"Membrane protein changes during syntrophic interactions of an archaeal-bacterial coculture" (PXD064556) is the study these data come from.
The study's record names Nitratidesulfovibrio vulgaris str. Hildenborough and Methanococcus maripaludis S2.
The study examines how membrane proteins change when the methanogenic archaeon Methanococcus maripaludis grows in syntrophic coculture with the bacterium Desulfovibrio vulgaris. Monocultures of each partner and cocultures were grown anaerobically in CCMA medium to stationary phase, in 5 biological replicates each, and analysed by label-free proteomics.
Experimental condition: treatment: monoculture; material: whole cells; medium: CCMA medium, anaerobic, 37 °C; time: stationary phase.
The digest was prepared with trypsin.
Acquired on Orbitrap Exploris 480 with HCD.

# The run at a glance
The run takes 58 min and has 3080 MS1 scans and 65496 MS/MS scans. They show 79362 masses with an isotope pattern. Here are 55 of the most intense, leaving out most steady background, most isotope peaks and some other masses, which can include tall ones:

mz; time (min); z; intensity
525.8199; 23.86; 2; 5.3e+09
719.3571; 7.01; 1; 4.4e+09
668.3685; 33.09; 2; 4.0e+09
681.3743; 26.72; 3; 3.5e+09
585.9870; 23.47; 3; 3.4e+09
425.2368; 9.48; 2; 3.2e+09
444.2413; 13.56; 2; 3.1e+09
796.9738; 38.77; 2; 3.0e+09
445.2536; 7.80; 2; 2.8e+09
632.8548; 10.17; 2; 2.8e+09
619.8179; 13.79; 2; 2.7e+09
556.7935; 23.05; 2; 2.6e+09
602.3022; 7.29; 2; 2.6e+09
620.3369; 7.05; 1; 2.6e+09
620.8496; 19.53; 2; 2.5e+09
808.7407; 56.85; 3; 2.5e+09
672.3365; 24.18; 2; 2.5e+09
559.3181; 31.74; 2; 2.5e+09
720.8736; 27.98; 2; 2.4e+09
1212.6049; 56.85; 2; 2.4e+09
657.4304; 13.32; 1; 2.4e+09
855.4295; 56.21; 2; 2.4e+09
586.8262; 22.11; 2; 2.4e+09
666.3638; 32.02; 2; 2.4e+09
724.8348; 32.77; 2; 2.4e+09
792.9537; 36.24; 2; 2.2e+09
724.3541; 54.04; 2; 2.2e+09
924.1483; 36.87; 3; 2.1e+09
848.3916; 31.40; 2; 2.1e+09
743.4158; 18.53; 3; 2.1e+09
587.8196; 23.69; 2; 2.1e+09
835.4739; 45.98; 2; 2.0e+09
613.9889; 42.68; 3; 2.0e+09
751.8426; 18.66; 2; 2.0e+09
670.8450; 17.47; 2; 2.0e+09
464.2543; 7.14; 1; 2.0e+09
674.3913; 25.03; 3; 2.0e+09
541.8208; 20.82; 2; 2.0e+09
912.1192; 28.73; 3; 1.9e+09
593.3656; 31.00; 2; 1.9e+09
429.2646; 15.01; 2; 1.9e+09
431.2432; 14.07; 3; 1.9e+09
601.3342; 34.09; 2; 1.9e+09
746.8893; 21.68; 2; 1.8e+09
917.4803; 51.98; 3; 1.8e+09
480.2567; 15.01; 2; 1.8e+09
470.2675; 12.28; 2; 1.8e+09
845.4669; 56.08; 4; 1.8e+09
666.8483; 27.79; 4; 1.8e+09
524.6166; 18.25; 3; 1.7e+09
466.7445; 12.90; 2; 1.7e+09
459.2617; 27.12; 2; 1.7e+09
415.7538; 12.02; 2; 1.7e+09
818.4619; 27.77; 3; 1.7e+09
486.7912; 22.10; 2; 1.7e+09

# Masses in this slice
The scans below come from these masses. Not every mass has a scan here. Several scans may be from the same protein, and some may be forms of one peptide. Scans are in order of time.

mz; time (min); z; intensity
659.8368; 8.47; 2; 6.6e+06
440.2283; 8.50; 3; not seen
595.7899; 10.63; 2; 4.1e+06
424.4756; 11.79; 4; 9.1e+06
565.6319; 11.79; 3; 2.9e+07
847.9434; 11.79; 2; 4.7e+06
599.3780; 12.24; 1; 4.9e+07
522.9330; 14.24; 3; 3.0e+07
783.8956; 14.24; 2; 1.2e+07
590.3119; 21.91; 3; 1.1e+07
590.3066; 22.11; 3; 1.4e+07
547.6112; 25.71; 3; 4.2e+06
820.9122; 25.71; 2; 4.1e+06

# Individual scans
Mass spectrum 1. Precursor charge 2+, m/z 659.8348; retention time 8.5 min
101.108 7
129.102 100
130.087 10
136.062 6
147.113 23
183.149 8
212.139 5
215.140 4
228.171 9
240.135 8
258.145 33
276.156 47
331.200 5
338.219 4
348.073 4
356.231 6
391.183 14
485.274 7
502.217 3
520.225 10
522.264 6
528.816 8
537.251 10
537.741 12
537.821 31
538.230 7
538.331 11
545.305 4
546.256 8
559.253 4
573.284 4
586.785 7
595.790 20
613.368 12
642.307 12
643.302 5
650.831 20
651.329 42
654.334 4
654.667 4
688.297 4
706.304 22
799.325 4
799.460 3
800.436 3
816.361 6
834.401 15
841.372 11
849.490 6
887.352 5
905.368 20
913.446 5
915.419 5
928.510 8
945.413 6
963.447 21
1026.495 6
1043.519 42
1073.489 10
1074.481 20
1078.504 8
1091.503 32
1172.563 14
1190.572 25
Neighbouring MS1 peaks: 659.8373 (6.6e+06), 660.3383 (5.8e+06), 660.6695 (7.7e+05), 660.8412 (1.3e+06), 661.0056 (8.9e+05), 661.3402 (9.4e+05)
Shortlist:
  KVQEKWEDEK	very strong, 99%
Protein: Valine--tRNA ligase (valS, Q6LZP0)
Peaks accounted for: a1 101.108 | y1-H2O 129.102 | y1-NH3 130.087 | y1 147.113 | b2 228.171 | y2-H2O 258.145 | y2 276.156 | b3-H2O 338.219 | b3 356.231 | y3 391.183 | b4 485.274 | y4-H2O 502.217 | y4 520.225 | b8²⁺ 522.264 | y8-H2O²⁺ 537.251 | y8-NH3²⁺ 537.741 | y8²⁺ 546.256 | int(KWED) 559.253 | b9²⁺ 586.785 | y9²⁺ 595.790 | b5 613.368 | precursor-H2O²⁺ 650.831 | precursor-NH3²⁺ 651.329 | y5-H2O 688.297 | y5 706.304 | y6 834.401 | y7 963.447 | b8-NH3 1026.495 | b8 1043.519 | y8-H2O 1073.489 | y8-NH3 1074.481 | y8 1091.503 | b9 1172.563 | y9 1190.572

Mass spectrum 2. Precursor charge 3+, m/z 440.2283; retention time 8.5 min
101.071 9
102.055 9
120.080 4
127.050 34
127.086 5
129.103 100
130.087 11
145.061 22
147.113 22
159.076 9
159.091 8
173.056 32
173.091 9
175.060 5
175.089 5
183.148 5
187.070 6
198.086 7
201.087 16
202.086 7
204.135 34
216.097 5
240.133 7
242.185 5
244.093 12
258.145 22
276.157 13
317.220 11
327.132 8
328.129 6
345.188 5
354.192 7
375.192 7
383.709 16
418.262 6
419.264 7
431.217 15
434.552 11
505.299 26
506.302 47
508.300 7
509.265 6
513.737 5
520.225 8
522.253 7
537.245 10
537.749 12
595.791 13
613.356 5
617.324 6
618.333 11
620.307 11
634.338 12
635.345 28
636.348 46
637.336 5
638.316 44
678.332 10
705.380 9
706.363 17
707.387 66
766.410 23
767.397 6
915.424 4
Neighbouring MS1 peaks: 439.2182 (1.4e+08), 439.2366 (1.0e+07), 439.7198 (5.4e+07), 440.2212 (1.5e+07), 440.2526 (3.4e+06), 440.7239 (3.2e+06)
The same neutral mass as scan 1, in a different charge state and at about the same time. The peaks in common include scan 1's b5, b8²⁺, y1, y2, y4 and y9²⁺.
Shortlist:
  KVQEKWEDEK	strong, 90%
Protein: Valine--tRNA ligase (valS, Q6LZP0)
Peaks accounted for: immonium Q 101.071 | immonium E 102.055 | y1-H2O 129.103 | y1-NH3 130.087 | y1 147.113 | immonium W 159.091 | y2-H2O 258.145 | y2 276.157 | precursor-NH3³⁺ 434.552 | y4 520.225 | b8²⁺ 522.253 | y8-H2O²⁺ 537.245 | y8-NH3²⁺ 537.749 | y9²⁺ 595.791 | b5 613.356
Probable second peptide in the scan: GDAESTIGK/2 at m/z 439.22, with b2 173.056 | y2 204.135 | b3 244.093 | y3 317.220 | y5 505.299 | y6 634.338 | y7 705.380

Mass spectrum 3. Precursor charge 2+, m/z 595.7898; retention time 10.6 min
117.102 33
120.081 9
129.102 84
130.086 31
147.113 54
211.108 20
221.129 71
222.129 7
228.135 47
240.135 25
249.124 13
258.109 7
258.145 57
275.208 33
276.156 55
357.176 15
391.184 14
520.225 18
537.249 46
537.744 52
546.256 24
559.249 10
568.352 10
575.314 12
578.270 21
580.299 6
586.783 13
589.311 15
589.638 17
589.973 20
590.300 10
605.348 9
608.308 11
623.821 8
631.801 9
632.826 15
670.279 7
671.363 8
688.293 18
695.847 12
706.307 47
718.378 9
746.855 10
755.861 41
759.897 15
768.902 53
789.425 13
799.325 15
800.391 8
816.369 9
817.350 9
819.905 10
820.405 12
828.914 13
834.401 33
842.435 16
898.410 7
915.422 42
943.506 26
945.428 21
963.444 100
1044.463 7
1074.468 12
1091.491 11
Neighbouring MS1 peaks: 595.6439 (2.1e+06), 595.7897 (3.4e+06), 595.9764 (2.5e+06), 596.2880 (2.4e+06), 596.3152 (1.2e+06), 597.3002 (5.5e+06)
Against scan 1, this peptide measures about 128.09 Da lighter. Shared peaks include scan 1's y2, y3, y4, y5, y6, y7, y8 and y8²⁺. Moved by the same mass: that scan's b3 to 228.135 (b2 here), b4 to 357.176 (b3 here), b8 to 915.422 (b7 here), b9 to 1044.463 (b8 here).
Shortlist:
  VQEKWEDEK	very strong, 99%
Protein: Valine--tRNA ligase (valS, Q6LZP0)
Peaks accounted for: y1-H2O 129.102 | y1-NH3 130.086 | y1 147.113 | b2-NH3 211.108 | b2 228.135 | int(QE) 258.109 | y2-H2O 258.145 | y2 276.156 | b3 357.176 | y3 391.184 | y4 520.225 | y8-H2O²⁺ 537.249 | y8-NH3²⁺ 537.744 | y8²⁺ 546.256 | int(KWED) 559.249 | precursor-H2O²⁺ 586.783 | y5-H2O 688.293 | y5 706.307 | b6 800.391 | y6 834.401 | b7 915.422 | y7-H2O 945.428 | y7 963.444 | b8 1044.463 | y8-NH3 1074.468 | y8 1091.491

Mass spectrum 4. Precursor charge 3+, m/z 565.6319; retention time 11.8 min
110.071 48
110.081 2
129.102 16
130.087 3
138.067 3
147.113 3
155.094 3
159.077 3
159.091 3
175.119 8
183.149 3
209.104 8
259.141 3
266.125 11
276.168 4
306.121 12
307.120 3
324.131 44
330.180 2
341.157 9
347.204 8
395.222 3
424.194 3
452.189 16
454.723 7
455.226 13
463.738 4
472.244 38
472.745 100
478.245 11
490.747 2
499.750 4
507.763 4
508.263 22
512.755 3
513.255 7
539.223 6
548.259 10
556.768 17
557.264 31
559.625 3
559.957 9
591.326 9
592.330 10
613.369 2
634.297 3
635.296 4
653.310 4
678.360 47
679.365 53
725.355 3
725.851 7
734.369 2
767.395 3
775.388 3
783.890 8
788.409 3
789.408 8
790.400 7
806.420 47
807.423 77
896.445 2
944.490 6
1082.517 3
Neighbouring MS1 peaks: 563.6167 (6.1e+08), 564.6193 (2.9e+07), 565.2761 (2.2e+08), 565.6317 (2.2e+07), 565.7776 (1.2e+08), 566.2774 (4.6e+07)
Compared with scan 2, this peptide measures about 376.21 Da heavier. The peaks in common include scan 2's b5 and y1. Moved by the same mass, divided by the ion's charge: scan 2's y4 to 896.445 (y7 here), y9²⁺ to 783.890 (y12²⁺ here).
Shortlist:
  KVQEKWEDEKTFK	strong, 90%
Protein: Valine--tRNA ligase (valS, Q6LZP0)
Peaks accounted for: y1-H2O 129.102 | y1-NH3 130.087 | y1 147.113 | immonium W 159.091 | y3 395.222 | b8-H2O²⁺ 513.255 | precursor-H2O³⁺ 559.625 | precursor-NH3³⁺ 559.957 | b5 613.369 | y11-H2O²⁺ 725.355 | y11-NH3²⁺ 725.851 | y11²⁺ 734.369 | y6 767.395 | y12-NH3²⁺ 775.388 | y12²⁺ 783.890 | y7 896.445 | y8 1082.517
Probable second peptide in the scan: DAHQSLMATR/2 at m/z 565.28, with y1 175.119 | y2 276.168 | b3 324.131 | y3 347.204 | b4 452.189 | y4 478.245 | b5 539.223 | y5 591.326 | y6 678.360 | y7 806.420

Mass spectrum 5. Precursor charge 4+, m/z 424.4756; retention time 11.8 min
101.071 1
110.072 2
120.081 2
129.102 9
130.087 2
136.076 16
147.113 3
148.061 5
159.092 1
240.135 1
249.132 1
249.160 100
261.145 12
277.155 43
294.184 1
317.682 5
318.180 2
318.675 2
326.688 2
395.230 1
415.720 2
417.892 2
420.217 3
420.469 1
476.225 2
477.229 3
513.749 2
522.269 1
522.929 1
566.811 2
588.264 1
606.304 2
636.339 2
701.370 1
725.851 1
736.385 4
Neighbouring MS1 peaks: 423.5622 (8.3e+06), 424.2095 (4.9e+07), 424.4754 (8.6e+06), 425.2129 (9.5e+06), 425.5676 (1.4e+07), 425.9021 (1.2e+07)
Shortlist:
  KVQEKWEDEKTFK	strong, 90%
Protein: Valine--tRNA ligase (valS, Q6LZP0)
Peaks accounted for: immonium Q 101.071 | immonium F 120.081 | y1-H2O 129.102 | y1-NH3 130.087 | y1 147.113 | immonium W 159.092 | y2-NH3 277.155 | y2 294.184 | y5-H2O²⁺ 317.682 | y5-NH3²⁺ 318.180 | y5²⁺ 326.688 | y3 395.230 | precursor-NH3⁴⁺ 420.217 | precursor-NH3⁴⁺ iso1 420.469 | b8-NH3²⁺ 513.749 | b8²⁺ 522.269 | y12³⁺ 522.929 | y11-NH3²⁺ 725.851

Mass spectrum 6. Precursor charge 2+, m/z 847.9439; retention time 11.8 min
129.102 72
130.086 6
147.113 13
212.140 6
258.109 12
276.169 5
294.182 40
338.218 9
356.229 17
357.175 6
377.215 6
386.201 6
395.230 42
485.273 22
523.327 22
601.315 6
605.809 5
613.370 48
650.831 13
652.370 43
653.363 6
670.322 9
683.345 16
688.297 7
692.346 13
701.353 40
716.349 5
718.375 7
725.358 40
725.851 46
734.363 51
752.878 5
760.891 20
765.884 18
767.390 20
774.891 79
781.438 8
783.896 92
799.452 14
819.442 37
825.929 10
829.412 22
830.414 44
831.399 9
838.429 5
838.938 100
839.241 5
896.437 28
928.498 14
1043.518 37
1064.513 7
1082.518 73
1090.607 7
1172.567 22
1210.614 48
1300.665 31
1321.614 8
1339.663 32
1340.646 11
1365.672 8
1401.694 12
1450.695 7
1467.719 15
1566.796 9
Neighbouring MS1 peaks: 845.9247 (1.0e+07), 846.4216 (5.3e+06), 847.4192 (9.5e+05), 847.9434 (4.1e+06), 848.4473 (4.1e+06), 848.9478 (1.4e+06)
Same neutral mass as scan 5, at another charge and at about the same time. The peaks in common include that scan's y1, y2 and y3.
Shortlist:
  KVQEKWEDEKTFK	very strong, 99%
Protein: Valine--tRNA ligase (valS, Q6LZP0)
Peaks accounted for: y1-H2O 129.102 | y1-NH3 130.086 | y1 147.113 | int(QE) 258.109 | y2-H2O 276.169 | y2 294.182 | b3-H2O 338.218 | b3 356.229 | int(VQE) 357.175 | y3-H2O 377.215 | y3 395.230 | b4 485.273 | y4 523.327 | y9²⁺ 605.809 | b5 613.370 | b10²⁺ 650.831 | y5 652.370 | y10²⁺ 670.322 | b11-H2O²⁺ 692.346 | b11²⁺ 701.353 | y11-H2O²⁺ 725.358 | y11-NH3²⁺ 725.851 | y11²⁺ 734.363 | b12-H2O²⁺ 765.884 | y6 767.390 | b12²⁺ 774.891 | b6-H2O 781.438 | y12²⁺ 783.896 | b6 799.452 | precursor-H2O²⁺ 838.938 | y7 896.437 | b7 928.498 | b8 1043.518 | y8-H2O 1064.513 | y8 1082.518 | b9 1172.567 | y9 1210.614 | b10 1300.665 | y10 1339.663 | b11 1401.694 | y11-NH3 1450.695 | y11 1467.719 | y12 1566.796

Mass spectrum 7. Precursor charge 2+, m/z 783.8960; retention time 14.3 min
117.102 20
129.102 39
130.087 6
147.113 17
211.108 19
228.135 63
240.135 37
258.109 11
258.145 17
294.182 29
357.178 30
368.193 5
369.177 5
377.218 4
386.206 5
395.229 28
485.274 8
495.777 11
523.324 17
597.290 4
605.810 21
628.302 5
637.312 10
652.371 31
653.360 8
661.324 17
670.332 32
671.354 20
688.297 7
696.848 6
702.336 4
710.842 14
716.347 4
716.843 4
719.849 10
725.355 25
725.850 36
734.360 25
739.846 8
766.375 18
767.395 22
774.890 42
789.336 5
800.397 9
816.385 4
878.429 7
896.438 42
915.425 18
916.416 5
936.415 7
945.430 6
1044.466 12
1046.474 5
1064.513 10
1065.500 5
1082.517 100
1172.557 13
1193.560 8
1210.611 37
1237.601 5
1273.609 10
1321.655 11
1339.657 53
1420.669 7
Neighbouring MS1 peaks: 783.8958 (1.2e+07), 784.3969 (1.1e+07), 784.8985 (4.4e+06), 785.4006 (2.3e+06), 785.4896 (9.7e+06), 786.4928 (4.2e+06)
Relative to scan 6, the neutral mass is about 128.10 Da lighter. The peaks in common include scan 6's y6, y7, y8, y9, y9²⁺, y10, y10²⁺ and y11²⁺. Moved by the same mass: that scan's b3 to 228.135 (b2 here), b4 to 357.178 (b3 here), b5 to 485.274 (b4 here), b6 to 671.354 (b5 here), b7 to 800.397 (b6 here).
Shortlist:
  VQEKWEDEKTFK	very strong, 99%
Protein: Valine--tRNA ligase (valS, Q6LZP0)
Peaks accounted for: y1-H2O 129.102 | y1-NH3 130.087 | y1 147.113 | b2-NH3 211.108 | b2 228.135 | int(EK-H2O) 240.135 | int(QE) 258.109 | int(EK) 258.145 | y2 294.182 | b3 357.178 | int(QEK-H2O) 368.193 | y3-H2O 377.218 | int(QEK) 386.206 | y3 395.229 | b4 485.274 | y4 523.324 | y9²⁺ 605.810 | b10-H2O²⁺ 628.302 | b10²⁺ 637.312 | y5 652.371 | y10-H2O²⁺ 661.324 | y10²⁺ 670.332 | b5 671.354 | b11-NH3²⁺ 702.336 | b11²⁺ 710.842 | y11-H2O²⁺ 725.355 | y11-NH3²⁺ 725.850 | y11²⁺ 734.360 | y6 767.395 | precursor-H2O²⁺ 774.890 | b6 800.397 | y7-H2O 878.429 | y7 896.438 | b7 915.425 | b8 1044.466 | y8-H2O 1064.513 | y8-NH3 1065.500 | y8 1082.517 | b9 1172.557 | y9 1210.611 | b10 1273.609 | y10-H2O 1321.655 | y10 1339.657 | b11 1420.669

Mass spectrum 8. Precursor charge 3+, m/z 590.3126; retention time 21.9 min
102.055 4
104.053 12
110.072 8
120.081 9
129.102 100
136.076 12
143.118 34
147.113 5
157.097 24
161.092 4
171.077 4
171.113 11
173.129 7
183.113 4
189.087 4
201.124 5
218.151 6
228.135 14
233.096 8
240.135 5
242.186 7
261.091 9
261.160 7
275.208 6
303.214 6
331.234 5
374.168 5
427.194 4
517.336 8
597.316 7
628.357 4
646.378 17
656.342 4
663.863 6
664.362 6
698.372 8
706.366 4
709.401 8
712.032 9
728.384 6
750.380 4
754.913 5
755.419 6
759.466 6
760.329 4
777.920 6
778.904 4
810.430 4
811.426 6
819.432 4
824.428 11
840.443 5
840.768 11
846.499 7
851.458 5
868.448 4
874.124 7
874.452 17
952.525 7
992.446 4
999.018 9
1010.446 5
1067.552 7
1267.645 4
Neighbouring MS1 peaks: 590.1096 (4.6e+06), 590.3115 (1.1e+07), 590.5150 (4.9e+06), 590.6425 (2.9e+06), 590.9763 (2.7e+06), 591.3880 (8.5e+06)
Shortlist:
  MEIKEEYSIELEKK	strong, 90%
Protein: Valine--tRNA ligase (valS, Q6LZP0)
Peaks accounted for: immonium E 102.055 | immonium M 104.053 | y1-H2O 129.102 | immonium Y 136.076 | y1 147.113 | a2 233.096 | b2 261.091 | y2 275.208 | y4 517.336 | y5 646.378 | y11²⁺ 698.372 | y12²⁺ 754.913 | y12²⁺ iso1 755.419 | y6 759.466 | y13-H2O²⁺ 810.430 | y13²⁺ 819.432 | y7 846.499 | b8-H2O 992.446 | b8 1010.446 | y10 1267.645

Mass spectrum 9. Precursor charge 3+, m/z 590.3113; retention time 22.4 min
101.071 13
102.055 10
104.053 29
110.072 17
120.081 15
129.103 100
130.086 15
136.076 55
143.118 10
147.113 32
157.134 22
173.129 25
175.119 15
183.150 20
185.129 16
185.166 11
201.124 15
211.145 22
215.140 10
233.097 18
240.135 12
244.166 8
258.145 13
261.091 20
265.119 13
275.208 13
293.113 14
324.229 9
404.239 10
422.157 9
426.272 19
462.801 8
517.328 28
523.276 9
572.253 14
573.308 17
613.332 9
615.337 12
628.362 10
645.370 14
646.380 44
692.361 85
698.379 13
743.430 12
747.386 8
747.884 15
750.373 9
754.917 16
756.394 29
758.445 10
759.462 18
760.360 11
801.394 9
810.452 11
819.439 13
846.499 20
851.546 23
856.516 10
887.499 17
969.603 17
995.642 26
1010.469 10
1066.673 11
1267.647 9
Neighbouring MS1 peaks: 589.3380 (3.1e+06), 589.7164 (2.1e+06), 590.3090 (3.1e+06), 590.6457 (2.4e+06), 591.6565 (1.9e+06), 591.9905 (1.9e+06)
Same precursor as scan 8 and at about the same time. The peaks in common include scan 8's y4, y5, y6, y7, y10, y11²⁺, y12²⁺ and y13²⁺.
Shortlist:
  MEIKEEYSIELEKK	very strong, 99%
Protein: Valine--tRNA ligase (valS, Q6LZP0)
Peaks accounted for: immonium E 102.055 | immonium M 104.053 | y1-H2O 129.103 | y1-NH3 130.086 | immonium Y 136.076 | y1 147.113 | a2 233.097 | b2 261.091 | y2 275.208 | int(EEY) 422.157 | y4 517.328 | y5-H2O 628.362 | y5 646.380 | y11²⁺ 698.379 | y12²⁺ 754.917 | y6 759.462 | b6 760.360 | y13²⁺ 819.439 | y7 846.499 | b8 1010.469 | y10 1267.647

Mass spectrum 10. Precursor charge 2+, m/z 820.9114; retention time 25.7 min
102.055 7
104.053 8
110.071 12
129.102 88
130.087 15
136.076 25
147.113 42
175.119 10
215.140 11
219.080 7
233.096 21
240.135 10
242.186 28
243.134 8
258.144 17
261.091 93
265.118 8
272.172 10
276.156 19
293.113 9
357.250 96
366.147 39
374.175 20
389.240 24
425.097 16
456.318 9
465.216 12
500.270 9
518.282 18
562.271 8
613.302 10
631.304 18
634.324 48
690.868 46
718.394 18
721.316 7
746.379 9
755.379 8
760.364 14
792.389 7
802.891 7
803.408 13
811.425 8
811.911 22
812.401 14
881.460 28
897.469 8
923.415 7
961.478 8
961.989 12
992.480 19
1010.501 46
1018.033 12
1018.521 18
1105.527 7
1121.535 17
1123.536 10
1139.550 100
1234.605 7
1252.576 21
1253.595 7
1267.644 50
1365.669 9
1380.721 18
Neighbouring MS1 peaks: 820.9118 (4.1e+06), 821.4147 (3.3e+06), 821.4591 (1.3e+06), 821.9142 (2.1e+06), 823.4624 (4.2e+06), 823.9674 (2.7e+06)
Relative to scan 9, this peptide measures about 128.10 Da lighter. Recurring here: scan 9's b2, b6 and y1. Shifted by that mass, divided by the ion's charge: scan 9's y5 to 518.282 (y4 here), y7 to 718.394 (y6 here), y10 to 1139.550 (y9 here), y11²⁺ to 634.324 (y10²⁺ here), y12²⁺ to 690.868 (y11²⁺ here).
Shortlist:
  MEIKEEYSIELEK	very strong, 99%
Protein: Valine--tRNA ligase (valS, Q6LZP0)
Peaks accounted for: immonium E 102.055 | immonium M 104.053 | y1-H2O 129.102 | y1-NH3 130.087 | immonium Y 136.076 | y1 147.113 | int(EI-CO) 215.140 | a2 233.096 | int(IK) 242.186 | int(EI) 243.134 | y2-H2O 258.144 | b2 261.091 | int(EY-CO) 265.118 | y2 276.156 | int(EY) 293.113 | b3 374.175 | y3 389.240 | y4-H2O 500.270 | y4 518.282 | b9²⁺ 562.271 | b5-H2O 613.302 | y10²⁺ 634.324 | y11²⁺ 690.868 | y6 718.394 | y12-H2O²⁺ 746.379 | b6 760.364 | precursor-H2O²⁺ 811.911 | precursor-NH3²⁺ 812.401 | y7 881.460 | b7 923.415 | y8 1010.501 | b9-H2O 1105.527 | y9-H2O 1121.535 | b9 1123.536 | y9 1139.550 | b10 1252.576 | y10 1267.644 | b11 1365.669 | y11 1380.721

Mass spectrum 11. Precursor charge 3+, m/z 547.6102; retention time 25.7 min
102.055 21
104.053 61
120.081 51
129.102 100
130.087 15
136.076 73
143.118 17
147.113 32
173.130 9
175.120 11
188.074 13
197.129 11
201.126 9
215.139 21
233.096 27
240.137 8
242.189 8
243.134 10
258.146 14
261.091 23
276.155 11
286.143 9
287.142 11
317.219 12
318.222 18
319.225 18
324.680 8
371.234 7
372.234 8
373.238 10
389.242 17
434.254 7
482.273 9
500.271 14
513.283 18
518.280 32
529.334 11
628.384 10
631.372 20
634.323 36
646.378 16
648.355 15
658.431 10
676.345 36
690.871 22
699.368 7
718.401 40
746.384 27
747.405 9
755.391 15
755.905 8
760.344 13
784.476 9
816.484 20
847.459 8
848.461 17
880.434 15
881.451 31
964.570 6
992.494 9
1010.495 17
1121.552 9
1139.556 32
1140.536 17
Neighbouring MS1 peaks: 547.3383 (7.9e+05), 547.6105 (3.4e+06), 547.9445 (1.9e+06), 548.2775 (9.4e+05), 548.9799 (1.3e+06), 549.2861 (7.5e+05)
Same neutral mass as scan 10, in a different charge state and at about the same time. Shared peaks include scan 10's y3, y4, y6, y7, y8, y9, y10²⁺ and y11²⁺.
Shortlist:
  MEIKEEYSIELEK	very strong, 99%
Protein: Valine--tRNA ligase (valS, Q6LZP0)
Peaks accounted for: immonium E 102.055 | immonium M 104.053 | y1-H2O 129.102 | y1-NH3 130.087 | immonium Y 136.076 | y1 147.113 | int(SI-CO) 173.130 | int(SI) 201.126 | int(EI-CO) 215.139 | a2 233.096 | int(IK) 242.189 | int(EI) 243.134 | y2-H2O 258.146 | b2 261.091 | y2 276.155 | y3-H2O 371.234 | y3 389.242 | y4-H2O 500.271 | y4 518.280 | y5 631.372 | y10²⁺ 634.323 | y11²⁺ 690.871 | y6 718.401 | y12-H2O²⁺ 746.384 | y12²⁺ 755.391 | b6 760.344 | y7 881.451 | y8-H2O 992.494 | y8 1010.495 | y9-H2O 1121.552 | y9 1139.556

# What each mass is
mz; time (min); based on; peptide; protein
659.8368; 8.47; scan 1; KVQEKWEDEK; valS
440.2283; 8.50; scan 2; KVQEKWEDEK; valS
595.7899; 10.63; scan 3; VQEKWEDEK; valS
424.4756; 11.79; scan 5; KVQEKWEDEKTFK; valS
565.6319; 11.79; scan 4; KVQEKWEDEKTFK; valS
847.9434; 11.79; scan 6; KVQEKWEDEKTFK; valS
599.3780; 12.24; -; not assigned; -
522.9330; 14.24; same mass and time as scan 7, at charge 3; VQEKWEDEKTFK; valS
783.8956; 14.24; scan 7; VQEKWEDEKTFK; valS
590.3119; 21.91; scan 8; MEIKEEYSIELEKK; valS
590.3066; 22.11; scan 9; MEIKEEYSIELEKK; valS
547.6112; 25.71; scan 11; MEIKEEYSIELEK; valS
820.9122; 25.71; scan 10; MEIKEEYSIELEK; valS

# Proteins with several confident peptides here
- Scans 1, 2, 3, 4, 5, 6, 7, 8, 9, 10 and 11: 6 peptides of Valine--tRNA ligase (valS, Q6LZP0). These scans cover residues 1-26 of its 886 residues.